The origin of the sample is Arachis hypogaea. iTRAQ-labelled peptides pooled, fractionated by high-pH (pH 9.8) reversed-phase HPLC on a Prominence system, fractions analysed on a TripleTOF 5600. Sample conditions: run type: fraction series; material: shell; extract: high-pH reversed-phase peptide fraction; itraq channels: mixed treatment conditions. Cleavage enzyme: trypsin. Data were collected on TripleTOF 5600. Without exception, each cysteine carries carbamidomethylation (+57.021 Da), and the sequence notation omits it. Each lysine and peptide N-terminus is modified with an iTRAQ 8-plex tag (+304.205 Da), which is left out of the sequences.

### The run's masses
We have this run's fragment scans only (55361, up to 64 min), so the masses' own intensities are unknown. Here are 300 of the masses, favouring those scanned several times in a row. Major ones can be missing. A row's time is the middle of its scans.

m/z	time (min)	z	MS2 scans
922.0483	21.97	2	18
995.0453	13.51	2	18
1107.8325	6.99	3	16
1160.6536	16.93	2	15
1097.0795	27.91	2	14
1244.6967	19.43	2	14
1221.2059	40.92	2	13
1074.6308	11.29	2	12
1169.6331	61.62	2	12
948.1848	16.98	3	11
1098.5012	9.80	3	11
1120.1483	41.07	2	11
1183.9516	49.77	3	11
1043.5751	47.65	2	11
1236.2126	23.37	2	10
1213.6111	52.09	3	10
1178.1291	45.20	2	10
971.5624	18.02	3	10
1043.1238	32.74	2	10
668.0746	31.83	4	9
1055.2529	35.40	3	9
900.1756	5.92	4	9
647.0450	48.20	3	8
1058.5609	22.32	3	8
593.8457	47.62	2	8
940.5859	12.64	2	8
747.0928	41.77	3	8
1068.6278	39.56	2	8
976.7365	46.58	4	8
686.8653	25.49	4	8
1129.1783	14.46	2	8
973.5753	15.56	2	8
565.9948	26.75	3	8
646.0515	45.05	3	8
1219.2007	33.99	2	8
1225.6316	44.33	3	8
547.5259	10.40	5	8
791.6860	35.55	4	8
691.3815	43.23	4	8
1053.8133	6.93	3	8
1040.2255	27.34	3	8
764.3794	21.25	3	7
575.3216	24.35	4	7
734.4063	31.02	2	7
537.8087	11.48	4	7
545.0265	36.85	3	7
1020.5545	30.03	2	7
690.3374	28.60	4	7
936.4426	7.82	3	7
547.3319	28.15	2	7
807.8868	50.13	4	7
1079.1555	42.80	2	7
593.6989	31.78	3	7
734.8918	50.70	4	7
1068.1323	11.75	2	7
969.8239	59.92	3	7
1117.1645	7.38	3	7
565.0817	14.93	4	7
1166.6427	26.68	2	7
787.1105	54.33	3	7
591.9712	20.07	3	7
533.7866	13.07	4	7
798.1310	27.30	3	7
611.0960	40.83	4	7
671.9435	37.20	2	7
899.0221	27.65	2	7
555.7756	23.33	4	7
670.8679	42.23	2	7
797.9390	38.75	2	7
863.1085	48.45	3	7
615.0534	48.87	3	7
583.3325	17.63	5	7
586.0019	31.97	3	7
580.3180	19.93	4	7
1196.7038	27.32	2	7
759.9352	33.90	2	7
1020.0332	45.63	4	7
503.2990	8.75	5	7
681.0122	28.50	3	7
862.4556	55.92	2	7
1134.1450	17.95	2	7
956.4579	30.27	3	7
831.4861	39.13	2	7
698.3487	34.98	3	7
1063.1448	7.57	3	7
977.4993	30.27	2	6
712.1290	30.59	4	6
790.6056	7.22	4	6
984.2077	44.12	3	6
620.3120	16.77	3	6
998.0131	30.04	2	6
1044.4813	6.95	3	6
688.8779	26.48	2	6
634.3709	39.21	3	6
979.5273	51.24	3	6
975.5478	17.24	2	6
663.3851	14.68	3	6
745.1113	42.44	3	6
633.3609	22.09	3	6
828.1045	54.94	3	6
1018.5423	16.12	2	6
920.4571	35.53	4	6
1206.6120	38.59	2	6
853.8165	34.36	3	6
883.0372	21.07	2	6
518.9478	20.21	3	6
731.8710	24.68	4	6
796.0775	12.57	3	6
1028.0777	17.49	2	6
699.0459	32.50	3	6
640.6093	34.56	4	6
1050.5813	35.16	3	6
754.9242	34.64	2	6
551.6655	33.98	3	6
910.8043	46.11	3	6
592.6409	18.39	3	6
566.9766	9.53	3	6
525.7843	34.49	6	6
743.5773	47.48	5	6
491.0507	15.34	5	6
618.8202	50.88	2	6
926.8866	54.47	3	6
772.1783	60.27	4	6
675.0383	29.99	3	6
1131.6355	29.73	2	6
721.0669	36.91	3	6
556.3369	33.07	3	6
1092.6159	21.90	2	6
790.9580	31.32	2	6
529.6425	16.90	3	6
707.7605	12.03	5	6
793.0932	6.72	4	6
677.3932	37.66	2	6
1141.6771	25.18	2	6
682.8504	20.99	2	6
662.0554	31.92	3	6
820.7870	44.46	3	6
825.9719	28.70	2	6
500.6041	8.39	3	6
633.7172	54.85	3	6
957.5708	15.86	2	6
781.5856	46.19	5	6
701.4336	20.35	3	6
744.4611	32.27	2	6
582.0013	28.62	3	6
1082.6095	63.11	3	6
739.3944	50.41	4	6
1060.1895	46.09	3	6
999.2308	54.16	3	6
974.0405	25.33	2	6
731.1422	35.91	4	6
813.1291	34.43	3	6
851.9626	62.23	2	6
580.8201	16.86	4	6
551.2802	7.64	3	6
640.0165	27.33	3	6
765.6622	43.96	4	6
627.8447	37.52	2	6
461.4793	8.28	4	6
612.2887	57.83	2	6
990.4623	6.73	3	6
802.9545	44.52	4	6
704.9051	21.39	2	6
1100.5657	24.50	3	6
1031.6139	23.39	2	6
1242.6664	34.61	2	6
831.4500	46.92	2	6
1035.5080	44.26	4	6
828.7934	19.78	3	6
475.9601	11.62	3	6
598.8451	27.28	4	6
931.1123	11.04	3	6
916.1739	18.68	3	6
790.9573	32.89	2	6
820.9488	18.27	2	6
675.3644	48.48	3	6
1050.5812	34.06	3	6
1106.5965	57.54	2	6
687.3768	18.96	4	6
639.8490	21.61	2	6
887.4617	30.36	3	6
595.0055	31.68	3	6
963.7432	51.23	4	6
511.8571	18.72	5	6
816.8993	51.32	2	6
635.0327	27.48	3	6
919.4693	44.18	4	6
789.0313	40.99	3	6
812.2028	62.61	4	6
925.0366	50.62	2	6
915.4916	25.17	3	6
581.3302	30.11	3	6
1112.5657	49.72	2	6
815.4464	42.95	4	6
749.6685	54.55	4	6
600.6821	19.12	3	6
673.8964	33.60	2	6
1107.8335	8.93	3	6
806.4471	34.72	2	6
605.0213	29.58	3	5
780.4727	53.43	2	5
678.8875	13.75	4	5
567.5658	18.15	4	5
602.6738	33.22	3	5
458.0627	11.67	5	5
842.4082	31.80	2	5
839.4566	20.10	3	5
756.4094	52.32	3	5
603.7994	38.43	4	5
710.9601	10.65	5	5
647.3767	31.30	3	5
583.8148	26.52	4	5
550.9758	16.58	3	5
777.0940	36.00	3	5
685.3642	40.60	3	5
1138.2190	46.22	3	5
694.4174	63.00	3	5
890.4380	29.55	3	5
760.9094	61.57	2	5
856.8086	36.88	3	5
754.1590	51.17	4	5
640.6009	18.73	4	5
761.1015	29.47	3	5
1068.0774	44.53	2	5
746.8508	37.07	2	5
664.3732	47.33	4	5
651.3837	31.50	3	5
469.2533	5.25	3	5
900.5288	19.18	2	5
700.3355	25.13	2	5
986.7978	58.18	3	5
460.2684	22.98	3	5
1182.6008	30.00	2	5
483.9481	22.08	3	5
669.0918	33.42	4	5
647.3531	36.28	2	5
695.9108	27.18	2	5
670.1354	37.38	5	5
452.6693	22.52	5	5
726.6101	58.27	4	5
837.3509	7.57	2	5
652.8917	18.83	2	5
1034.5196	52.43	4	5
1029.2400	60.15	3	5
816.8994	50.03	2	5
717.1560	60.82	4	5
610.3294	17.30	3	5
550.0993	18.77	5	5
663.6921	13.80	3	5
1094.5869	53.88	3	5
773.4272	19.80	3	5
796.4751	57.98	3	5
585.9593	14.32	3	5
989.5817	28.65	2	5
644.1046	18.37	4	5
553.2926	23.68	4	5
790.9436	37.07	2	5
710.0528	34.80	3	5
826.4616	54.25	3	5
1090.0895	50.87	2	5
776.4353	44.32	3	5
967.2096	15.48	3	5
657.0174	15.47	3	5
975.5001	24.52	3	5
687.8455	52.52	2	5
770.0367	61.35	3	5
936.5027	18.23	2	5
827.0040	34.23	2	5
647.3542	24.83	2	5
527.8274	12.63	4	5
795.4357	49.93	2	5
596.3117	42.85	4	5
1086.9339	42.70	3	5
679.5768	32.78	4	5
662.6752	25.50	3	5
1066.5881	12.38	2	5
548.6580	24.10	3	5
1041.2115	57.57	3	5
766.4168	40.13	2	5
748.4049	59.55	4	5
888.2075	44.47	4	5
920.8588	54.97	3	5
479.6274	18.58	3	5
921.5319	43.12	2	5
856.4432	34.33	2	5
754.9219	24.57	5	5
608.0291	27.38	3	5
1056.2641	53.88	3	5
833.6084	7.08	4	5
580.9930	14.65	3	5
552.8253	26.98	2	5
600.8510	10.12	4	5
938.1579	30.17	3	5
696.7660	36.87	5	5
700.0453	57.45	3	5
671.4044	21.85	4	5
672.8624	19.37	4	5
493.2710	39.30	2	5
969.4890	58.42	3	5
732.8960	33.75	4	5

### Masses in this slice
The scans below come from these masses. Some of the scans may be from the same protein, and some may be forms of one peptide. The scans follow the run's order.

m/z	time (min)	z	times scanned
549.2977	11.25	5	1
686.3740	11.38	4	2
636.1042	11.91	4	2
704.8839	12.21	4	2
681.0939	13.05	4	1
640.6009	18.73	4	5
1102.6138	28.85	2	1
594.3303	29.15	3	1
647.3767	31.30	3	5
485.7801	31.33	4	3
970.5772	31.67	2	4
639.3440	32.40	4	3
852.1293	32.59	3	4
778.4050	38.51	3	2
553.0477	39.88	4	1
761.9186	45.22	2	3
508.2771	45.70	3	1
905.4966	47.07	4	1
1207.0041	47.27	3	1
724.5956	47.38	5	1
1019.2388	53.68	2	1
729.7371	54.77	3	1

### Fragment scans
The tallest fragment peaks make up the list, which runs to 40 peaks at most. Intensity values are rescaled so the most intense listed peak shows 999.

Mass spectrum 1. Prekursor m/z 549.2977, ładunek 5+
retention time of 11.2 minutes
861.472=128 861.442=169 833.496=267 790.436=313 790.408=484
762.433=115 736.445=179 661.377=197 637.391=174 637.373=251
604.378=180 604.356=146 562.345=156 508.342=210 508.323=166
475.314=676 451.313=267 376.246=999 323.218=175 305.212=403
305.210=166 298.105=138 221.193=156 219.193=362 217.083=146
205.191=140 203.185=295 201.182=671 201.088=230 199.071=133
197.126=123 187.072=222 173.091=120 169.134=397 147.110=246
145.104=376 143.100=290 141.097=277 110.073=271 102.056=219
Assignment: AVEGEAAESEAEKPVEGK - 0.99
Peak labels:
861.472=128[none] 861.442=169[none] 833.496=267[y5] 790.436=313[none] 790.408=484[b5]
762.433=115[none] 736.445=179[y4] 661.377=197[b4] 637.391=174[none] 637.373=251[y3]
604.378=180[none] 604.356=146[b3] 562.345=156[none] 508.342=210[y2] 508.323=166[none]
475.314=676[b2] 451.313=267[y1] 376.246=999[b1] 323.218=175[none] 305.212=403[none]
305.210=166[intact tag] 298.105=138[none] 221.193=156[none] 219.193=362[none] 217.083=146[none]
205.191=140[none] 203.185=295[none] 201.182=671[none] 201.088=230[none] 199.071=133[none]
197.126=123[none] 187.072=222[none] 173.091=120[none] 169.134=397[none] 147.110=246[none]
145.104=376[none] 143.100=290[none] 141.097=277[none] 110.073=271[none] 102.056=219[imm E]

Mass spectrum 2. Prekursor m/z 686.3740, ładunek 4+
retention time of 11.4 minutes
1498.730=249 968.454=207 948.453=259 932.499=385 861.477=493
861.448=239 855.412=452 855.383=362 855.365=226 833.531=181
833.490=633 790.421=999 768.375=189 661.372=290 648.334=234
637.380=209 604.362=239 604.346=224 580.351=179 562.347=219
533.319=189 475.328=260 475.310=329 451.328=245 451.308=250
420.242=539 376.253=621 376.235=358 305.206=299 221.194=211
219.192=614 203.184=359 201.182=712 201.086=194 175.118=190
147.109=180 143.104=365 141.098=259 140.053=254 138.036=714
The same neutral mass as scan 1, at another charge and at about the same time. The peaks in common include that scan's b1, b2, b3, b4, b5, y3 and y5.
Assignment: AVEGEAAESEAEKPVEGK - 0.98
Peak labels:
1498.730=249[none] 968.454=207[none] 948.453=259[none] 932.499=385[b7] 861.477=493[none]
861.448=239[b6] 855.412=452[none] 855.383=362[none] 855.365=226[none] 833.531=181[none]
833.490=633[y5] 790.421=999[b5] 768.375=189[none] 661.372=290[b4] 648.334=234[none]
637.380=209[y3] 604.362=239[b3] 604.346=224[y11^3] 580.351=179[none] 562.347=219[none]
533.319=189[none] 475.328=260[none] 475.310=329[b2] 451.328=245[none] 451.308=250[none]
420.242=539[none] 376.253=621[b1] 376.235=358[none] 305.206=299[none] 221.194=211[none]
219.192=614[none] 203.184=359[none] 201.182=712[none] 201.086=194[none] 175.118=190[none]
147.109=180[none] 143.104=365[none] 141.098=259[none] 140.053=254[none] 138.036=714[none]

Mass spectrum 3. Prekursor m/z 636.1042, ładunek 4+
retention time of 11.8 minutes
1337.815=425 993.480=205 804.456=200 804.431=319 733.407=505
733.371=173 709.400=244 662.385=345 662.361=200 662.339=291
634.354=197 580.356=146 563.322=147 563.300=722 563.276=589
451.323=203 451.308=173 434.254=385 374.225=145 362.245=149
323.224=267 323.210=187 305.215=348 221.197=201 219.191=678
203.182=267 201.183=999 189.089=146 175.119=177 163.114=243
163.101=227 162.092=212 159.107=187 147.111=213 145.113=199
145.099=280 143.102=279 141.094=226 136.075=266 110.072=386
Assignment: EEVAAAAEEPKVEEK - 0.99
Peak labels:
1337.815=425[y6] 993.480=205[none] 804.456=200[none] 804.431=319[b5] 733.407=505[b4]
733.371=173[none] 709.400=244[y3] 662.385=345[none] 662.361=200[b3] 662.339=291[none]
634.354=197[none] 580.356=146[y2] 563.322=147[y2-NH3] 563.300=722[b2] 563.276=589[none]
451.323=203[y1] 451.308=173[none] 434.254=385[b1] 374.225=145[none] 362.245=149[none]
323.224=267[none] 323.210=187[none] 305.215=348[none] 221.197=201[none] 219.191=678[none]
203.182=267[none] 201.183=999[none] 189.089=146[none] 175.119=177[none] 163.114=243[none]
163.101=227[none] 162.092=212[none] 159.107=187[none] 147.111=213[none] 145.113=199[none]
145.099=280[none] 143.102=279[none] 141.094=226[none] 136.075=266[none] 110.072=386[none]

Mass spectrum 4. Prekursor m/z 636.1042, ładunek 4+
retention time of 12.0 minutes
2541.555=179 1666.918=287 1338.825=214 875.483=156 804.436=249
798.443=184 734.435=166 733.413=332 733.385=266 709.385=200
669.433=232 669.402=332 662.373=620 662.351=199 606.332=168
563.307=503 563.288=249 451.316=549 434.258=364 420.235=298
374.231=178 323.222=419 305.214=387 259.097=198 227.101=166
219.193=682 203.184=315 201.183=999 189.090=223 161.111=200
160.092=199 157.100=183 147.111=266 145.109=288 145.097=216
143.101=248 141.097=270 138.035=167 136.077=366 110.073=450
Same precursor as scan 3 and at about the same time. Recurring here: scan 3's b1, b2, b3, b4, b5 and y1.
Assignment: EEVAAAAEEPKVEEK - 0.99
Peak labels:
2541.555=179[none] 1666.918=287[y9] 1338.825=214[none] 875.483=156[b6] 804.436=249[b5]
798.443=184[y8^2] 734.435=166[none] 733.413=332[b4] 733.385=266[none] 709.385=200[none]
669.433=232[y6^2] 669.402=332[none] 662.373=620[b3] 662.351=199[none] 606.332=168[none]
563.307=503[b2] 563.288=249[none] 451.316=549[y1] 434.258=364[b1] 420.235=298[none]
374.231=178[none] 323.222=419[none] 305.214=387[intact tag] 259.097=198[none] 227.101=166[none]
219.193=682[none] 203.184=315[none] 201.183=999[none] 189.090=223[none] 161.111=200[none]
160.092=199[none] 157.100=183[none] 147.111=266[none] 145.109=288[none] 145.097=216[none]
143.101=248[none] 141.097=270[none] 138.035=167[none] 136.077=366[none] 110.073=450[none]

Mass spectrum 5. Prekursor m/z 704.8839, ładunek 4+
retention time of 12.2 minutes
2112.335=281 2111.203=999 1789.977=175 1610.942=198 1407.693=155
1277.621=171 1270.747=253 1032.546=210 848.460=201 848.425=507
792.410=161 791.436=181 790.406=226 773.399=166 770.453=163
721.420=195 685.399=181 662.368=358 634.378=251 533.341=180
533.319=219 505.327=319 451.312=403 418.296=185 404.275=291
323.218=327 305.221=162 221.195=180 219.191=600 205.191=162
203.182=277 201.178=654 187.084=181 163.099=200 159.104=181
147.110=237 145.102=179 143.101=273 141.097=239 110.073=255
Assignment: VEEEGPSSSAVAVEEEKK - 0.99
Peak labels:
2112.335=281[none] 2111.203=999[none] 1789.977=175[none] 1610.942=198[y9] 1407.693=155[none]
1277.621=171[b10] 1270.747=253[y5] 1032.546=210[none] 848.460=201[none] 848.425=507[b5]
792.410=161[none] 791.436=181[none] 790.406=226[none] 773.399=166[b4-H2O] 770.453=163[y8^2]
721.420=195[none] 685.399=181[y6^2] 662.368=358[b3] 634.378=251[a3] 533.341=180[none]
533.319=219[b2] 505.327=319[a2] 451.312=403[y1] 418.296=185[none] 404.275=291[b1]
323.218=327[none] 305.221=162[none] 221.195=180[none] 219.191=600[none] 205.191=162[none]
203.182=277[none] 201.178=654[none] 187.084=181[none] 163.099=200[none] 159.104=181[none]
147.110=237[none] 145.102=179[none] 143.101=273[none] 141.097=239[none] 110.073=255[none]

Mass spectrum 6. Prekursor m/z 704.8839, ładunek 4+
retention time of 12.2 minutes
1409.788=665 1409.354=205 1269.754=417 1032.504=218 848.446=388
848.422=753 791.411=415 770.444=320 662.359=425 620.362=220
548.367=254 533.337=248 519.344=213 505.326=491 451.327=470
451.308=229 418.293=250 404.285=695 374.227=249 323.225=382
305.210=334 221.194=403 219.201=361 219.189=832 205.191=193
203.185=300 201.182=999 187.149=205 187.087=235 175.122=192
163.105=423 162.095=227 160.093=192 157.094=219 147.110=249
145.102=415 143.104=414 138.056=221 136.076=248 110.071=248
Same precursor as scan 5 and at about the same time. Shared peaks include scan 5's b1, b3 and b5.
Assignment: VEEEGPSSSAVAVEEEKK - 0.90
Peak labels:
1409.788=665[none] 1409.354=205[none] 1269.754=417[none] 1032.504=218[b7] 848.446=388[none]
848.422=753[b5] 791.411=415[b4] 770.444=320[none] 662.359=425[b3] 620.362=220[none]
548.367=254[none] 533.337=248[none] 519.344=213[none] 505.326=491[a2] 451.327=470[y1]
451.308=229[none] 418.293=250[none] 404.285=695[b1] 374.227=249[none] 323.225=382[none]
305.210=334[intact tag] 221.194=403[none] 219.201=361[none] 219.189=832[none] 205.191=193[none]
203.185=300[none] 201.182=999[none] 187.149=205[none] 187.087=235[none] 175.122=192[none]
163.105=423[none] 162.095=227[none] 160.093=192[none] 157.094=219[none] 147.110=249[none]
145.102=415[none] 143.104=414[none] 138.056=221[none] 136.076=248[none] 110.071=248[none]

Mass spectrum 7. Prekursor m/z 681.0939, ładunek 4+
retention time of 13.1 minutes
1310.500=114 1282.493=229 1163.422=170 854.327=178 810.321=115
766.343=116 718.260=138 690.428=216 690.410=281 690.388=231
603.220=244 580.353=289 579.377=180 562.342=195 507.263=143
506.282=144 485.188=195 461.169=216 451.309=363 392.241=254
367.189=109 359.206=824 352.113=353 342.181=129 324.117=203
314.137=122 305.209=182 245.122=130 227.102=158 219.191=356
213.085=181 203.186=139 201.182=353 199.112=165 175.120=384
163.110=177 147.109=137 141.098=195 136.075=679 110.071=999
Assignment: SLGQPEEENPDTEPNSLEK - 0.90
Peak labels:
1310.500=114[none] 1282.493=229[none] 1163.422=170[none] 854.327=178[none] 810.321=115[none]
766.343=116[none] 718.260=138[none] 690.428=216[none] 690.410=281[b4] 690.388=231[none]
603.220=244[none] 580.353=289[y2] 579.377=180[none] 562.342=195[b3] 507.263=143[none]
506.282=144[none] 485.188=195[none] 461.169=216[none] 451.309=363[y1] 392.241=254[b1]
367.189=109[none] 359.206=824[none] 352.113=353[none] 342.181=129[none] 324.117=203[none]
314.137=122[none] 305.209=182[intact tag] 245.122=130[none] 227.102=158[none] 219.191=356[none]
213.085=181[none] 203.186=139[none] 201.182=353[none] 199.112=165[none] 175.120=384[none]
163.110=177[none] 147.109=137[none] 141.098=195[none] 136.075=679[none] 110.071=999[none]

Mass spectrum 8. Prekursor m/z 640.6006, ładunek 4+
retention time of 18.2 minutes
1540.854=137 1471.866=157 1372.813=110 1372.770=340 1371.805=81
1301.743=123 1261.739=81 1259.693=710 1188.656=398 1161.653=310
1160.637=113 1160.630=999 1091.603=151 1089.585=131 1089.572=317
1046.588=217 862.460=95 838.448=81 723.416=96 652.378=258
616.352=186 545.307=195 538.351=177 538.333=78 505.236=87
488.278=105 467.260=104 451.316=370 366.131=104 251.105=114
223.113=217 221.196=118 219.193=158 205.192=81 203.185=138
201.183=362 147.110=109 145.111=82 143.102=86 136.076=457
Assignment: FLICHVNLAAVSSTQYK - 0.30
Peak labels:
1540.854=137[none] 1471.866=157[none] 1372.813=110[y10+i] 1372.770=340[b9] 1371.805=81[y10]
1301.743=123[b8] 1261.739=81[none] 1259.693=710[none] 1188.656=398[b7] 1161.653=310[none]
1160.637=113[none] 1160.630=999[none] 1091.603=151[none] 1089.585=131[none] 1089.572=317[none]
1046.588=217[none] 862.460=95[none] 838.448=81[none] 723.416=96[none] 652.378=258[none]
616.352=186[none] 545.307=195[none] 538.351=177[none] 538.333=78[none] 505.236=87[none]
488.278=105[b5^2] 467.260=104[none] 451.316=370[y1] 366.131=104[none] 251.105=114[none]
223.113=217[none] 221.196=118[none] 219.193=158[none] 205.192=81[none] 203.185=138[none]
201.183=362[none] 147.110=109[none] 145.111=82[none] 143.102=86[none] 136.076=457[imm Y]

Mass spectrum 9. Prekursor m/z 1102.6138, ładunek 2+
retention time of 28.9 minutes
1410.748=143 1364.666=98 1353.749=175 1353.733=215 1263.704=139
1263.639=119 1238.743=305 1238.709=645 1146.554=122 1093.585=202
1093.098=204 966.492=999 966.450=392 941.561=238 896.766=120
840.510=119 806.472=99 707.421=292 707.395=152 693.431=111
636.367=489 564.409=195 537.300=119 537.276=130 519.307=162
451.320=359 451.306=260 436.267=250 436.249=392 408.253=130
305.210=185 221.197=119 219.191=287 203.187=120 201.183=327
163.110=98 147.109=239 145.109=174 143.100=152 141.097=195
Assignment: MTVASGDPTVTFELK - 0.99
Peak labels:
1410.748=143[none] 1364.666=98[none] 1353.749=175[y9] 1353.733=215[none] 1263.704=139[none]
1263.639=119[b10] 1238.743=305[y8] 1238.709=645[none] 1146.554=122[b9-H2O] 1093.585=202[precursor-H2O^2]
1093.098=204[none] 966.492=999[b7] 966.450=392[none] 941.561=238[y5] 896.766=120[none]
840.510=119[y4] 806.472=99[none] 707.421=292[none] 707.395=152[b4] 693.431=111[y3]
636.367=489[b3] 564.409=195[y2] 537.300=119[b2] 537.276=130[none] 519.307=162[none]
451.320=359[y1] 451.306=260[none] 436.267=250[none] 436.249=392[b1] 408.253=130[a1]
305.210=185[intact tag] 221.197=119[none] 219.191=287[none] 203.187=120[none] 201.183=327[none]
163.110=98[none] 147.109=239[none] 145.109=174[none] 143.100=152[none] 141.097=195[none]

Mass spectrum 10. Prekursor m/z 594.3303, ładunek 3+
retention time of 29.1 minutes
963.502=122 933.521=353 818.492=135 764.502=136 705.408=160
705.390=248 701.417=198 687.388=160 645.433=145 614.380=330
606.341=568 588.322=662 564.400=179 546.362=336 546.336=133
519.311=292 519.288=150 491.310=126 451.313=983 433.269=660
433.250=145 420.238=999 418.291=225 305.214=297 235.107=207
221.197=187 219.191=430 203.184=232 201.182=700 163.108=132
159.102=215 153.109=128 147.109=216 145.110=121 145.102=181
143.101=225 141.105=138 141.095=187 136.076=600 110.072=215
Assignment: DVSVLDFSYK - 0.99
Peak labels:
963.502=122[y5] 933.521=353[b6] 818.492=135[b5] 764.502=136[none] 705.408=160[b4]
705.390=248[none] 701.417=198[y3] 687.388=160[b4-H2O] 645.433=145[none] 614.380=330[y2]
606.341=568[b3] 588.322=662[precursor-H2O^3] 564.400=179[none] 546.362=336[none] 546.336=133[none]
519.311=292[b2] 519.288=150[none] 491.310=126[a2] 451.313=983[y1] 433.269=660[none]
433.250=145[none] 420.238=999[b1] 418.291=225[none] 305.214=297[intact tag] 235.107=207[int(FS)]
221.197=187[none] 219.191=430[none] 203.184=232[none] 201.182=700[none] 163.108=132[none]
159.102=215[none] 153.109=128[none] 147.109=216[none] 145.110=121[none] 145.102=181[none]
143.101=225[none] 141.105=138[none] 141.095=187[none] 136.076=600[imm Y] 110.072=215[none]

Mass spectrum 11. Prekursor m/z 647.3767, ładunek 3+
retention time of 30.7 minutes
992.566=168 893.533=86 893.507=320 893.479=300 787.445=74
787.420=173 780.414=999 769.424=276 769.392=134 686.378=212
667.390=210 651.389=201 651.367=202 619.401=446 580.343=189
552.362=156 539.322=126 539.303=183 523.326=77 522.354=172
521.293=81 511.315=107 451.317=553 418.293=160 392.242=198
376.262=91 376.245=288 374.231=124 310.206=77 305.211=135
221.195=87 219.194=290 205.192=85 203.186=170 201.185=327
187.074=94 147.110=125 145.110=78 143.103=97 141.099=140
Assignment: AFGAELVLTDPAK - 0.99
Peak labels:
992.566=168[b7] 893.533=86[none] 893.507=320[b6] 893.479=300[none] 787.445=74[none]
787.420=173[none] 780.414=999[b5] 769.424=276[none] 769.392=134[none] 686.378=212[none]
667.390=210[none] 651.389=201[none] 651.367=202[b4] 619.401=446[y3] 580.343=189[b3]
552.362=156[none] 539.322=126[none] 539.303=183[none] 523.326=77[b2] 522.354=172[y2]
521.293=81[none] 511.315=107[none] 451.317=553[y1] 418.293=160[none] 392.242=198[none]
376.262=91[none] 376.245=288[b1] 374.231=124[none] 310.206=77[y3^2] 305.211=135[intact tag]
221.195=87[none] 219.194=290[none] 205.192=85[none] 203.186=170[none] 201.185=327[none]
187.074=94[none] 147.110=125[none] 145.110=78[none] 143.103=97[none] 141.099=140[none]

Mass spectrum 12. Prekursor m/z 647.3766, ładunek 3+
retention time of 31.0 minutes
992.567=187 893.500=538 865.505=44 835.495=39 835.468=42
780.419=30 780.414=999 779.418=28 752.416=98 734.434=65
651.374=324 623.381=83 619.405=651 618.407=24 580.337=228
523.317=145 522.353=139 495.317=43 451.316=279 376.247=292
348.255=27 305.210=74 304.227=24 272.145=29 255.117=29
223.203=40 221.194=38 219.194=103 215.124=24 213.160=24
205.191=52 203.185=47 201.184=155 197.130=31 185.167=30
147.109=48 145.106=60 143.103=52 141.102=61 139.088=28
The same precursor as scan 11 and at about the same time. The peaks in common include scan 11's b3, b4, b5, b6, b7, y1, y2 and y3.
Assignment: AFGAELVLTDPAK - 0.99
Peak labels:
992.567=187[b7] 893.500=538[b6] 865.505=44[a6] 835.495=39[none] 835.468=42[none]
780.419=30[b5] 780.414=999[none] 779.418=28[none] 752.416=98[a5] 734.434=65[y4]
651.374=324[b4] 623.381=83[a4] 619.405=651[y3] 618.407=24[none] 580.337=228[b3]
523.317=145[b2] 522.353=139[y2] 495.317=43[a2] 451.316=279[y1] 376.247=292[b1]
348.255=27[a1] 305.210=74[intact tag] 304.227=24[none] 272.145=29[none] 255.117=29[none]
223.203=40[none] 221.194=38[none] 219.194=103[none] 215.124=24[none] 213.160=24[int(LV)]
205.191=52[none] 203.185=47[none] 201.184=155[none] 197.130=31[none] 185.167=30[none]
147.109=48[none] 145.106=60[none] 143.103=52[none] 141.102=61[none] 139.088=28[none]

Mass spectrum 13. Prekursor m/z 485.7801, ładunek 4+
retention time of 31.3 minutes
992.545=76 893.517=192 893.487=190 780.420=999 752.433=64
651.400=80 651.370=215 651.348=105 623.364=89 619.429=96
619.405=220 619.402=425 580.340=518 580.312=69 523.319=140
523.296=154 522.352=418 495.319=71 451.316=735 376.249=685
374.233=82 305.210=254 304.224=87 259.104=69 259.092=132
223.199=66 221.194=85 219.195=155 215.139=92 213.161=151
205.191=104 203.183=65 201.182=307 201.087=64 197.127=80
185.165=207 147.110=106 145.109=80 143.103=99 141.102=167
The same neutral mass as scan 12, at another charge and at about the same time. Recurring here: scan 12's b2, b3, b4, b5, b6, y1, y2 and y3.
Assignment: AFGAELVLTDPAK - 0.99
Peak labels:
992.545=76[none] 893.517=192[b6] 893.487=190[none] 780.420=999[b5] 752.433=64[none]
651.400=80[none] 651.370=215[b4] 651.348=105[none] 623.364=89[none] 619.429=96[none]
619.405=220[y3] 619.402=425[none] 580.340=518[b3] 580.312=69[none] 523.319=140[b2]
523.296=154[none] 522.352=418[y2] 495.319=71[a2] 451.316=735[y1] 376.249=685[b1]
374.233=82[none] 305.210=254[intact tag] 304.224=87[none] 259.104=69[none] 259.092=132[none]
223.199=66[none] 221.194=85[none] 219.195=155[none] 215.139=92[int(LT)] 213.161=151[int(LV)]
205.191=104[none] 203.183=65[none] 201.182=307[none] 201.087=64[int(AE)] 197.127=80[int(LT-H2O)]
185.165=207[int(LV-CO)] 147.110=106[none] 145.109=80[none] 143.103=99[none] 141.102=167[none]

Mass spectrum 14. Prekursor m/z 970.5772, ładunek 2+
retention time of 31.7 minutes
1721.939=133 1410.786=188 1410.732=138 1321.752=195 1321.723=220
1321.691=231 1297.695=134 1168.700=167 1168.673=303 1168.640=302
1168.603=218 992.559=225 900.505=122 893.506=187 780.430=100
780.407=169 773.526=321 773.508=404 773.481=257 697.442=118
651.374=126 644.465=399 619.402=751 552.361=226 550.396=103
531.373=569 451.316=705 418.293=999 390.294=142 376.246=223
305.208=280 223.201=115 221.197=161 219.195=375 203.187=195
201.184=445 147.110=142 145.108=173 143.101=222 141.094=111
Same neutral mass as scan 11, at another charge. The peaks in common include scan 11's b1, b4, b5, b6, b7, y1 and y3.
Assignment: AFGAELVLTDPAK - 0.99
Peak labels:
1721.939=133[none] 1410.786=188[none] 1410.732=138[none] 1321.752=195[none] 1321.723=220[b10]
1321.691=231[none] 1297.695=134[none] 1168.700=167[none] 1168.673=303[none] 1168.640=302[none]
1168.603=218[none] 992.559=225[b7] 900.505=122[none] 893.506=187[b6] 780.430=100[b5]
780.407=169[none] 773.526=321[none] 773.508=404[none] 773.481=257[none] 697.442=118[none]
651.374=126[b4] 644.465=399[none] 619.402=751[y3] 552.361=226[none] 550.396=103[none]
531.373=569[none] 451.316=705[y1] 418.293=999[none] 390.294=142[none] 376.246=223[b1]
305.208=280[intact tag] 223.201=115[none] 221.197=161[none] 219.195=375[none] 203.187=195[none]
201.184=445[none] 147.110=142[none] 145.108=173[none] 143.101=222[none] 141.094=111[none]

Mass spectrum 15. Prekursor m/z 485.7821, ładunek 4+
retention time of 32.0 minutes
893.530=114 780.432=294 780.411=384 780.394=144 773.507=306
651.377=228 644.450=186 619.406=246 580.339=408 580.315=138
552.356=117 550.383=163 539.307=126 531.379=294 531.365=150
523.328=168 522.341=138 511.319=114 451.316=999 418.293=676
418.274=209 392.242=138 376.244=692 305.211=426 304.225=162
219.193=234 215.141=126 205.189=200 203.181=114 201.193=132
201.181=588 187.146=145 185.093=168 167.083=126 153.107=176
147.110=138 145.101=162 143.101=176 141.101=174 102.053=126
Same precursor as scan 13. Shared peaks include scan 13's b1, b2, b3, b4, b5, y1 and y3.
Assignment: AFGAELVLTDPAK - 0.99
Peak labels:
893.530=114[none] 780.432=294[none] 780.411=384[b5] 780.394=144[none] 773.507=306[none]
651.377=228[b4] 644.450=186[none] 619.406=246[y3] 580.339=408[b3] 580.315=138[none]
552.356=117[none] 550.383=163[none] 539.307=126[none] 531.379=294[none] 531.365=150[none]
523.328=168[b2] 522.341=138[none] 511.319=114[none] 451.316=999[y1] 418.293=676[none]
418.274=209[none] 392.242=138[none] 376.244=692[b1] 305.211=426[intact tag] 304.225=162[none]
219.193=234[none] 215.141=126[none] 205.189=200[none] 203.181=114[none] 201.193=132[none]
201.181=588[none] 187.146=145[none] 185.093=168[none] 167.083=126[none] 153.107=176[none]
147.110=138[none] 145.101=162[none] 143.101=176[none] 141.101=174[none] 102.053=126[imm E]

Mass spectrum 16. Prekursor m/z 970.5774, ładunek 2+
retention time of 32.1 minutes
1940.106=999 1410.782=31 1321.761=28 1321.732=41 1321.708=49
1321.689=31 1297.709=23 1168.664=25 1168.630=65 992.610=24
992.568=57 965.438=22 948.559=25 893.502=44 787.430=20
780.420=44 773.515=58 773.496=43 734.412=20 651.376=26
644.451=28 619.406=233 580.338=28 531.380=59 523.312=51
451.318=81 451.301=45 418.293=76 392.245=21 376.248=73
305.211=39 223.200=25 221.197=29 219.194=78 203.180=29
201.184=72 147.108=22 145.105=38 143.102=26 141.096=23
Same precursor as scan 14 and at about the same time. Shared peaks include that scan's b1, b4, b5, b6, b7, b10, y1 and y3.
Assignment: AFGAELVLTDPAK - 0.99
Peak labels:
1940.106=999[none] 1410.782=31[none] 1321.761=28[none] 1321.732=41[b10] 1321.708=49[none]
1321.689=31[none] 1297.709=23[none] 1168.664=25[none] 1168.630=65[none] 992.610=24[none]
992.568=57[b7] 965.438=22[none] 948.559=25[y6] 893.502=44[b6] 787.430=20[none]
780.420=44[b5] 773.515=58[none] 773.496=43[none] 734.412=20[none] 651.376=26[b4]
644.451=28[none] 619.406=233[y3] 580.338=28[b3] 531.380=59[none] 523.312=51[b2]
451.318=81[y1] 451.301=45[none] 418.293=76[none] 392.245=21[none] 376.248=73[b1]
305.211=39[intact tag] 223.200=25[none] 221.197=29[none] 219.194=78[none] 203.180=29[none]
201.184=72[none] 147.108=22[none] 145.105=38[none] 143.102=26[none] 141.096=23[none]

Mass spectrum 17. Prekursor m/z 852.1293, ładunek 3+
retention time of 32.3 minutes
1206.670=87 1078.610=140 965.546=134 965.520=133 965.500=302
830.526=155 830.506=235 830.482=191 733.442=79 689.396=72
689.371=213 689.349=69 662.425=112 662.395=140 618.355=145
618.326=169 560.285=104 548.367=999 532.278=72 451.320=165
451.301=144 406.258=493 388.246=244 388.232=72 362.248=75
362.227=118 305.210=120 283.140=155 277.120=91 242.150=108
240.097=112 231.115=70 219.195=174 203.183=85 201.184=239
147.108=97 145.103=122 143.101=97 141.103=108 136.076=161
Assignment: TPN[+0.9840]AYILQQFENPANPK - 0.95
Peak labels:
1206.670=87[b8] 1078.610=140[b7] 965.546=134[none] 965.520=133[b6] 965.500=302[none]
830.526=155[none] 830.506=235[y5] 830.482=191[none] 733.442=79[y4] 689.396=72[none]
689.371=213[b4] 689.349=69[none] 662.425=112[y3] 662.395=140[none] 618.355=145[none]
618.326=169[none] 560.285=104[none] 548.367=999[y2] 532.278=72[none] 451.320=165[y1]
451.301=144[none] 406.258=493[b1] 388.246=244[none] 388.232=72[none] 362.248=75[none]
362.227=118[none] 305.210=120[intact tag] 283.140=155[int(NPA)] 277.120=91[int(FE)] 242.150=108[int(LQ)]
240.097=112[none] 231.115=70[none] 219.195=174[none] 203.183=85[none] 201.184=239[none]
147.108=97[none] 145.103=122[none] 143.101=97[none] 141.103=108[none] 136.076=161[imm Y]

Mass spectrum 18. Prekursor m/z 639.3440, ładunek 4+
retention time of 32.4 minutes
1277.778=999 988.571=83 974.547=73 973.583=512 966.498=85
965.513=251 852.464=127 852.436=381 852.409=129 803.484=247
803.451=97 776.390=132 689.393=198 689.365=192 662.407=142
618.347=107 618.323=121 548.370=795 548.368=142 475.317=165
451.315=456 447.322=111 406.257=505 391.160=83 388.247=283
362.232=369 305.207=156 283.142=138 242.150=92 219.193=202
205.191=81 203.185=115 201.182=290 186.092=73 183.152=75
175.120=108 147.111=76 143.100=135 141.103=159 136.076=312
Same neutral mass as scan 17, at another charge and at about the same time. Recurring here: scan 17's b1, b4, b6, y1 and y2.
Assignment: TPN[+0.9840]AYILQQFENPANPK - 0.95
Peak labels:
1277.778=999[none] 988.571=83[none] 974.547=73[none] 973.583=512[none] 966.498=85[none]
965.513=251[b6] 852.464=127[none] 852.436=381[b5] 852.409=129[none] 803.484=247[none]
803.451=97[none] 776.390=132[none] 689.393=198[none] 689.365=192[b4] 662.407=142[y3]
618.347=107[b3] 618.323=121[none] 548.370=795[y2] 548.368=142[none] 475.317=165[a2]
451.315=456[y1] 447.322=111[none] 406.257=505[b1] 391.160=83[int(FEN)] 388.247=283[none]
362.232=369[none] 305.207=156[none] 283.142=138[none] 242.150=92[none] 219.193=202[none]
205.191=81[none] 203.185=115[none] 201.182=290[none] 186.092=73[none] 183.152=75[none]
175.120=108[none] 147.111=76[none] 143.100=135[none] 141.103=159[none] 136.076=312[imm Y]

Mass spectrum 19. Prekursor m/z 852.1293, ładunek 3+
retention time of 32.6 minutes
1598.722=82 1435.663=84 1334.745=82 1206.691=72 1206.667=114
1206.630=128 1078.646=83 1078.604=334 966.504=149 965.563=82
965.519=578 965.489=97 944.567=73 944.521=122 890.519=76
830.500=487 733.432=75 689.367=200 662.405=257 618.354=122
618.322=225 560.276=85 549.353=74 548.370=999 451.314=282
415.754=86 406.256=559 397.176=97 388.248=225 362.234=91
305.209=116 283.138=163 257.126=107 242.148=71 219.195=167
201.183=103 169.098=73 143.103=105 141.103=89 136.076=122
Same precursor as scan 17 and at about the same time. The peaks in common include scan 17's b1, b4, b6, b7, b8, y1, y2 and y5.
Assignment: TPN[+0.9840]AYILQQFENPANPK - 0.95
Peak labels:
1598.722=82[none] 1435.663=84[none] 1334.745=82[b9] 1206.691=72[none] 1206.667=114[b8]
1206.630=128[none] 1078.646=83[none] 1078.604=334[b7] 966.504=149[none] 965.563=82[none]
965.519=578[b6] 965.489=97[none] 944.567=73[none] 944.521=122[none] 890.519=76[none]
830.500=487[y5] 733.432=75[none] 689.367=200[b4] 662.405=257[y3] 618.354=122[none]
618.322=225[none] 560.276=85[none] 549.353=74[none] 548.370=999[y2] 451.314=282[y1]
415.754=86[y5^2] 406.256=559[b1] 397.176=97[none] 388.248=225[none] 362.234=91[none]
305.209=116[intact tag] 283.138=163[int(NPA)] 257.126=107[none] 242.148=71[int(LQ)] 219.195=167[none]
201.183=103[none] 169.098=73[int(PA)] 143.103=105[none] 141.103=89[int(PA-CO)] 136.076=122[imm Y]

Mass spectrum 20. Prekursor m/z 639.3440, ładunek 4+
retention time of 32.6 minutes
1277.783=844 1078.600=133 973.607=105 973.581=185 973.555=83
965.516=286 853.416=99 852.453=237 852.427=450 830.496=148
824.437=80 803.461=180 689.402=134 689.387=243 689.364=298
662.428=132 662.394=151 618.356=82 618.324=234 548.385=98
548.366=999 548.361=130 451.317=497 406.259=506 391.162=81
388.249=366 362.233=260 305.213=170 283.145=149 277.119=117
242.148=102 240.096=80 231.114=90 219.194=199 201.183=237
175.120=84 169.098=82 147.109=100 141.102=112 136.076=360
The same precursor as scan 18 and at about the same time. Recurring here: scan 18's b1, b5, b6, y1 and y2.
Assignment: TPN[+0.9840]AYILQQFENPANPK - 0.95
Peak labels:
1277.783=844[none] 1078.600=133[b7] 973.607=105[none] 973.581=185[none] 973.555=83[none]
965.516=286[b6] 853.416=99[none] 852.453=237[b5] 852.427=450[none] 830.496=148[y5]
824.437=80[a5] 803.461=180[none] 689.402=134[none] 689.387=243[b4] 689.364=298[none]
662.428=132[none] 662.394=151[none] 618.356=82[none] 618.324=234[none] 548.385=98[none]
548.366=999[y2] 548.361=130[none] 451.317=497[y1] 406.259=506[b1] 391.162=81[int(FEN)]
388.249=366[none] 362.233=260[none] 305.213=170[intact tag] 283.145=149[none] 277.119=117[none]
242.148=102[none] 240.096=80[none] 231.114=90[none] 219.194=199[none] 201.183=237[none]
175.120=84[none] 169.098=82[none] 147.109=100[none] 141.102=112[none] 136.076=360[imm Y]

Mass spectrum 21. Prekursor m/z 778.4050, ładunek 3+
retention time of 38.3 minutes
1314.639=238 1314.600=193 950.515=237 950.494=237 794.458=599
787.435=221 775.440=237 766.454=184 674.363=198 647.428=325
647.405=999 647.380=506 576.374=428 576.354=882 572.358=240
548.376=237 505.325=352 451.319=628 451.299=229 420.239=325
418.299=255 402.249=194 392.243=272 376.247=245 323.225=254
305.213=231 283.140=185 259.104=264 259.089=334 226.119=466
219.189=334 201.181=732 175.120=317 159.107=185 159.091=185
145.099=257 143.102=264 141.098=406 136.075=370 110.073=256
Assignment: SLAAFPQGCFYNTAVGGLR - 0.99
Peak labels:
1314.639=238[y12] 1314.600=193[none] 950.515=237[y9] 950.494=237[none] 794.458=599[b5]
787.435=221[y8] 775.440=237[none] 766.454=184[none] 674.363=198[none] 647.428=325[none]
647.405=999[b4] 647.380=506[none] 576.374=428[b3] 576.354=882[none] 572.358=240[y6]
548.376=237[a3] 505.325=352[b2] 451.319=628[none] 451.299=229[none] 420.239=325[none]
418.299=255[none] 402.249=194[y4] 392.243=272[b1] 376.247=245[none] 323.225=254[none]
305.213=231[intact tag] 283.140=185[int(PQG)] 259.104=264[none] 259.089=334[none] 226.119=466[none]
219.189=334[none] 201.181=732[none] 175.120=317[y1] 159.107=185[none] 159.091=185[none]
145.099=257[none] 143.102=264[none] 141.098=406[none] 136.075=370[imm Y] 110.073=256[none]

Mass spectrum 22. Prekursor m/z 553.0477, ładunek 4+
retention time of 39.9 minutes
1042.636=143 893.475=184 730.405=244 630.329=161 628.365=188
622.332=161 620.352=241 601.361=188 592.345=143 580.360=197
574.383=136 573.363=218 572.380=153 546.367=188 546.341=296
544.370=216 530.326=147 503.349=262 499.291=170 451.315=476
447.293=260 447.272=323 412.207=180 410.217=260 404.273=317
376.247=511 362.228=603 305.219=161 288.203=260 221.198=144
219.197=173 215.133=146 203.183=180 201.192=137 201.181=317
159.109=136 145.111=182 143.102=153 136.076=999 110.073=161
Assignment: unassigned

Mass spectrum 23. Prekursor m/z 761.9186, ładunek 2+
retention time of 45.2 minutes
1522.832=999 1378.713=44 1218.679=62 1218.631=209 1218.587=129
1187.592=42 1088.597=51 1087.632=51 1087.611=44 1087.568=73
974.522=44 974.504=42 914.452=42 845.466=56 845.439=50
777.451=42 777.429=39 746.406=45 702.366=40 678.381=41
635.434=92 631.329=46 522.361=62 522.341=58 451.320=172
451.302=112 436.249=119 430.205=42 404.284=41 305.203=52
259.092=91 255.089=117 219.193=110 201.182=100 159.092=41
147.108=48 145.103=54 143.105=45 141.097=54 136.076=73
Assignment: MLEVIWQGSR - 0.90
Peak labels:
1522.832=999[precursor] 1378.713=44[none] 1218.679=62[none] 1218.631=209[none] 1218.587=129[none]
1187.592=42[none] 1088.597=51[none] 1087.632=51[none] 1087.611=44[none] 1087.568=73[none]
974.522=44[none] 974.504=42[y8] 914.452=42[none] 845.466=56[y7] 845.439=50[none]
777.451=42[b4] 777.429=39[none] 746.406=45[y6] 702.366=40[none] 678.381=41[b3]
635.434=92[none] 631.329=46[none] 522.361=62[none] 522.341=58[none] 451.320=172[none]
451.302=112[none] 436.249=119[b1] 430.205=42[y4-NH3] 404.284=41[none] 305.203=52[none]
259.092=91[none] 255.089=117[none] 219.193=110[none] 201.182=100[none] 159.092=41[imm W]
147.108=48[none] 145.103=54[none] 143.105=45[none] 141.097=54[none] 136.076=73[none]

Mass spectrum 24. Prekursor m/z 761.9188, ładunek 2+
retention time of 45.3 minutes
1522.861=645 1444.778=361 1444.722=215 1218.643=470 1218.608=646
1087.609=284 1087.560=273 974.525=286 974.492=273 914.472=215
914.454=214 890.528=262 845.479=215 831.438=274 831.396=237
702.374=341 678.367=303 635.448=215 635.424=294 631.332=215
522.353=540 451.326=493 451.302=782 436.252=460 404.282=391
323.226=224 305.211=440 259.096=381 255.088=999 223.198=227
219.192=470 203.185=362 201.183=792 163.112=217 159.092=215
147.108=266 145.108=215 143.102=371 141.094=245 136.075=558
The same precursor as scan 23 and at about the same time. Recurring here: scan 23's b1, b3, y7 and y8.
Assignment: MLEVIWQGSR - 0.90
Peak labels:
1522.861=645[none] 1444.778=361[none] 1444.722=215[none] 1218.643=470[none] 1218.608=646[none]
1087.609=284[y9] 1087.560=273[none] 974.525=286[none] 974.492=273[y8] 914.472=215[none]
914.454=214[none] 890.528=262[b5] 845.479=215[y7] 831.438=274[none] 831.396=237[none]
702.374=341[none] 678.367=303[b3] 635.448=215[none] 635.424=294[none] 631.332=215[none]
522.353=540[none] 451.326=493[none] 451.302=782[none] 436.252=460[b1] 404.282=391[none]
323.226=224[none] 305.211=440[intact tag] 259.096=381[none] 255.088=999[none] 223.198=227[none]
219.192=470[none] 203.185=362[none] 201.183=792[none] 163.112=217[none] 159.092=215[imm W]
147.108=266[none] 145.108=215[none] 143.102=371[none] 141.094=245[none] 136.075=558[none]

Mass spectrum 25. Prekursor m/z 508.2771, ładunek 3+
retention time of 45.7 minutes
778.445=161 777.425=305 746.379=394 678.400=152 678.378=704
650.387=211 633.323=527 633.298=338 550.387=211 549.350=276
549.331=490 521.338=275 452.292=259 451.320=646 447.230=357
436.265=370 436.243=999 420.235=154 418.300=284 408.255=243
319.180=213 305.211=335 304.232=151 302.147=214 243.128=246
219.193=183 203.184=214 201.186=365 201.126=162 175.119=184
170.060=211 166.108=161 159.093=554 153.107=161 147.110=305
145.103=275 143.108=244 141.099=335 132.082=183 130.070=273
Assignment: MLEVIWQGSR - 0.98
Peak labels:
778.445=161[none] 777.425=305[none] 746.379=394[none] 678.400=152[none] 678.378=704[b3]
650.387=211[a3] 633.323=527[none] 633.298=338[none] 550.387=211[none] 549.350=276[none]
549.331=490[b2] 521.338=275[a2] 452.292=259[none] 451.320=646[none] 447.230=357[y4]
436.265=370[none] 436.243=999[none] 420.235=154[none] 418.300=284[none] 408.255=243[a1]
319.180=213[none] 305.211=335[intact tag] 304.232=151[none] 302.147=214[y3-NH3] 243.128=246[none]
219.193=183[none] 203.184=214[none] 201.186=365[none] 201.126=162[none] 175.119=184[y1]
170.060=211[none] 166.108=161[none] 159.093=554[imm W] 153.107=161[none] 147.110=305[none]
145.103=275[none] 143.108=244[none] 141.099=335[none] 132.082=183[none] 130.070=273[none]

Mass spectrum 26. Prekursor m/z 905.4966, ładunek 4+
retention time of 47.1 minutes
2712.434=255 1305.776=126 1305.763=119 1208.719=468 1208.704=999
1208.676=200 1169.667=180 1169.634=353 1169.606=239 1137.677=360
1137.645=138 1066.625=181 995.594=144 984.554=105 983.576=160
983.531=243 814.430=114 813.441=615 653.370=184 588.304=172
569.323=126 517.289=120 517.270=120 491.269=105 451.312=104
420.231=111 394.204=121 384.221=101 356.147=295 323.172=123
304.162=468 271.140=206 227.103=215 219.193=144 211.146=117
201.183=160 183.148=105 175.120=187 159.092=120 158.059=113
Assignment: KEEAAAPPPPQAPEEVSIWGIPLLADER - 0.90
Peak labels:
2712.434=255[none] 1305.776=126[none] 1305.763=119[b7] 1208.719=468[none] 1208.704=999[b6]
1208.676=200[none] 1169.667=180[none] 1169.634=353[y10] 1169.606=239[none] 1137.677=360[b5]
1137.645=138[none] 1066.625=181[b4] 995.594=144[b3] 984.554=105[none] 983.576=160[none]
983.531=243[none] 814.430=114[none] 813.441=615[y7] 653.370=184[none] 588.304=172[none]
569.323=126[none] 517.289=120[none] 517.270=120[none] 491.269=105[none] 451.312=104[none]
420.231=111[none] 394.204=121[none] 384.221=101[none] 356.147=295[int(PEE)] 323.172=123[int(PPQ)]
304.162=468[y2] 271.140=206[none] 227.103=215[int(PE)] 219.193=144[none] 211.146=117[int(IP)]
201.183=160[none] 183.148=105[int(IP-CO)] 175.120=187[y1] 159.092=120[imm W] 158.059=113[none]

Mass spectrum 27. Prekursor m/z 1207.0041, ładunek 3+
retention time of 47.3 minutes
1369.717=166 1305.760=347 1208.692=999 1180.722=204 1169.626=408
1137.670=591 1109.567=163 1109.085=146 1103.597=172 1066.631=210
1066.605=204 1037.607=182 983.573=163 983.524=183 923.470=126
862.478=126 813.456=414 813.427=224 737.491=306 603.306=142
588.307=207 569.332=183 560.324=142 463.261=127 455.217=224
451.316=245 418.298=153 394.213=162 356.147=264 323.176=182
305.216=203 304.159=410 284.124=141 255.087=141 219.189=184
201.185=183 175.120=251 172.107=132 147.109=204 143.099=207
Same neutral mass as scan 26, in a different charge state and at about the same time. The peaks in common include scan 26's b4, b5, b6, b7, y1, y2, y7 and y10.
Assignment: KEEAAAPPPPQAPEEVSIWGIPLLADER - 0.90
Peak labels:
1369.717=166[none] 1305.760=347[b7] 1208.692=999[b6] 1180.722=204[none] 1169.626=408[y10]
1137.670=591[b5] 1109.567=163[none] 1109.085=146[y20^2] 1103.597=172[none] 1066.631=210[b4]
1066.605=204[none] 1037.607=182[none] 983.573=163[none] 983.524=183[none] 923.470=126[none]
862.478=126[none] 813.456=414[y7] 813.427=224[none] 737.491=306[none] 603.306=142[y5]
588.307=207[none] 569.332=183[b5^2] 560.324=142[b5-H2O^2] 463.261=127[none] 455.217=224[none]
451.316=245[none] 418.298=153[none] 394.213=162[none] 356.147=264[none] 323.176=182[none]
305.216=203[none] 304.159=410[y2] 284.124=141[none] 255.087=141[none] 219.189=184[none]
201.185=183[none] 175.120=251[y1] 172.107=132[none] 147.109=204[none] 143.099=207[none]

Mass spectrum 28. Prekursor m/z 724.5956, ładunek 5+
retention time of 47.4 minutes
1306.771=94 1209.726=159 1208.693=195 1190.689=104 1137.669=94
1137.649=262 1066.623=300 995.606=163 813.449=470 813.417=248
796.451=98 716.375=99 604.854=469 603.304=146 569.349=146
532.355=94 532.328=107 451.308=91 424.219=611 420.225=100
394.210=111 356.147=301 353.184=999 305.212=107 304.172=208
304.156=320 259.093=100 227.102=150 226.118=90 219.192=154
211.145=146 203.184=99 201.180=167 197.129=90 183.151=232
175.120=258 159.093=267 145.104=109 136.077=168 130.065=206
The same neutral mass as scan 26, at another charge and at about the same time. The peaks in common include that scan's b3, b4, b5, b6, y1, y2 and y7.
Assignment: KEEAAAPPPPQAPEEVSIWGIPLLADER - 0.90
Peak labels:
1306.771=94[none] 1209.726=159[none] 1208.693=195[b6] 1190.689=104[b6-H2O] 1137.669=94[b5]
1137.649=262[none] 1066.623=300[b4] 995.606=163[b3] 813.449=470[y7] 813.417=248[none]
796.451=98[none] 716.375=99[none] 604.854=469[b6^2] 603.304=146[y5] 569.349=146[b5^2]
532.355=94[none] 532.328=107[none] 451.308=91[none] 424.219=611[none] 420.225=100[int(PPPQ)]
394.210=111[none] 356.147=301[none] 353.184=999[none] 305.212=107[intact tag] 304.172=208[none]
304.156=320[y2] 259.093=100[none] 227.102=150[none] 226.118=90[none] 219.192=154[none]
211.145=146[none] 203.184=99[none] 201.180=167[none] 197.129=90[none] 183.151=232[none]
175.120=258[y1] 159.093=267[imm W] 145.104=109[none] 136.077=168[none] 130.065=206[none]

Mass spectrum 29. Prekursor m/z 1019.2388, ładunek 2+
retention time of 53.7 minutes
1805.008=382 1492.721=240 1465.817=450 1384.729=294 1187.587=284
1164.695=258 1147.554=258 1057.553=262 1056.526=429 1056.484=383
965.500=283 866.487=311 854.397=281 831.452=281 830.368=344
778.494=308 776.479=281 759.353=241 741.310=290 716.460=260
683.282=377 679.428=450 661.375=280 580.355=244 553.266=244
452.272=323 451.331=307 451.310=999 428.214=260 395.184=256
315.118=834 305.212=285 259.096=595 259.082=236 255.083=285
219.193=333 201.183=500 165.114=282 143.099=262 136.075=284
Assignment: unassigned

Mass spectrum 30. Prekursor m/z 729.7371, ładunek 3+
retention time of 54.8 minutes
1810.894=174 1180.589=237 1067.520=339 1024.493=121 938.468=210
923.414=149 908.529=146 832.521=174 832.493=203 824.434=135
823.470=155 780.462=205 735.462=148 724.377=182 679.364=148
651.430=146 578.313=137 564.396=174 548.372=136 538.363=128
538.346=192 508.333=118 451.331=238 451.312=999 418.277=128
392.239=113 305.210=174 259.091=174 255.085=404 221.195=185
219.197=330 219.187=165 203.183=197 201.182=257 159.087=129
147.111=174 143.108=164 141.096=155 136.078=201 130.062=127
Assignment: GQSFVDELVQEISK - 0.99
Peak labels:
1810.894=174[none] 1180.589=237[b8] 1067.520=339[b7] 1024.493=121[none] 938.468=210[b6]
923.414=149[none] 908.529=146[y5] 832.521=174[none] 832.493=203[none] 824.434=135[none]
823.470=155[b5] 780.462=205[y4] 735.462=148[none] 724.377=182[b4] 679.364=148[none]
651.430=146[y3] 578.313=137[none] 564.396=174[none] 548.372=136[none] 538.363=128[none]
538.346=192[y2] 508.333=118[none] 451.331=238[none] 451.312=999[y1] 418.277=128[none]
392.239=113[none] 305.210=174[intact tag] 259.091=174[none] 255.085=404[none] 221.195=185[none]
219.197=330[none] 219.187=165[none] 203.183=197[none] 201.182=257[none] 159.087=129[none]
147.111=174[none] 143.108=164[none] 141.096=155[none] 136.078=201[none] 130.062=127[none]

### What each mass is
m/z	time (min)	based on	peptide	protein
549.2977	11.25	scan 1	AVEGEAAESEAEKPVEGK	Patellin-3 (A0A445E1H1)
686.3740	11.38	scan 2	AVEGEAAESEAEKPVEGK	Patellin-3 (A0A445E1H1)
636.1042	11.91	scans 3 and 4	EEVAAAAEEPKVEEK	a variant or close relative of Patellin-3 (A0A445E1H1)
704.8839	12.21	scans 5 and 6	VEEEGPSSSAVAVEEEKK	Patellin-3 (A0A445E1H1)
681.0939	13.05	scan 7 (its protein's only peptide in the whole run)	SLGQPEEENPDTEPNSLEK	DUF4005 domain-containing protein (A0A445D9B7) (rests on one peptide)
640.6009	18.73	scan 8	FLICHVNLAAVSSTQYK (only a guess)	Alpha-mannosidase (A0A445CTG4), if the peptide is right
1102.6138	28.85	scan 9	MTVASGDPTVTFELK	AP-2 complex subunit alpha (A0A445BW90)
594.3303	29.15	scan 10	DVSVLDFSYK	AP-2 complex subunit alpha (A0A445BW90)
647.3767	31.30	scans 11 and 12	AFGAELVLTDPAK	Cysteine synthase (A0A445BK32)
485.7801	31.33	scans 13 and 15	AFGAELVLTDPAK	Cysteine synthase (A0A445BK32)
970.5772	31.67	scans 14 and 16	AFGAELVLTDPAK	Cysteine synthase (A0A445BK32)
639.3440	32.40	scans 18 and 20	TPN[+0.9840]AYILQQFENPANPK	Cysteine synthase (A0A445BK32)
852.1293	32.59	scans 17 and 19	TPN[+0.9840]AYILQQFENPANPK	Cysteine synthase (A0A445BK32)
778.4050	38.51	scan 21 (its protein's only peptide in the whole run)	SLAAFPQGCFYNTAVGGLR	DUF3700 domain-containing protein (A0A445DK59) (rests on one peptide)
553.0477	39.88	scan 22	unlabelled	-
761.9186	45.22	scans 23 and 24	MLEVIWQGSR	Alpha-mannosidase (A0A445CTG4)
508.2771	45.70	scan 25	MLEVIWQGSR	Alpha-mannosidase (A0A445CTG4)
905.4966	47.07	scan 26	KEEAAAPPPPQAPEEVSIWGIPLLADER	Patellin-3 (A0A445E1H1)
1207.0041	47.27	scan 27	KEEAAAPPPPQAPEEVSIWGIPLLADER	Patellin-3 (A0A445E1H1)
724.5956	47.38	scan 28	KEEAAAPPPPQAPEEVSIWGIPLLADER	Patellin-3 (A0A445E1H1)
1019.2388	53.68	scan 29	unlabelled	-
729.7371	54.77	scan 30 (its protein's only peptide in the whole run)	GQSFVDELVQEISK	ATP-dependent DNA helicase (A0A444XH38) (rests on one peptide)

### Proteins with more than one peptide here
- Scans 1, 2, 3, 4, 5, 6, 26, 27 and 28: 4 peptides of Patellin-3 (Ahy_A03g015856, A0A445E1H1) or of its close relatives.
- Scans 9 and 10: 2 peptides of AP-2 complex subunit alpha (Ahy_A08g039418, A0A445BW90). These scans cover residues 839-848 and 961-975 of its 1023 residues.
- Scans 11, 12, 13, 14, 15, 16, 17, 18, 19 and 20: 2 peptides of Cysteine synthase (Ahy_A09g044323, A0A445BK32). These scans cover residues 114-126 and 142-158 of its 325 residues.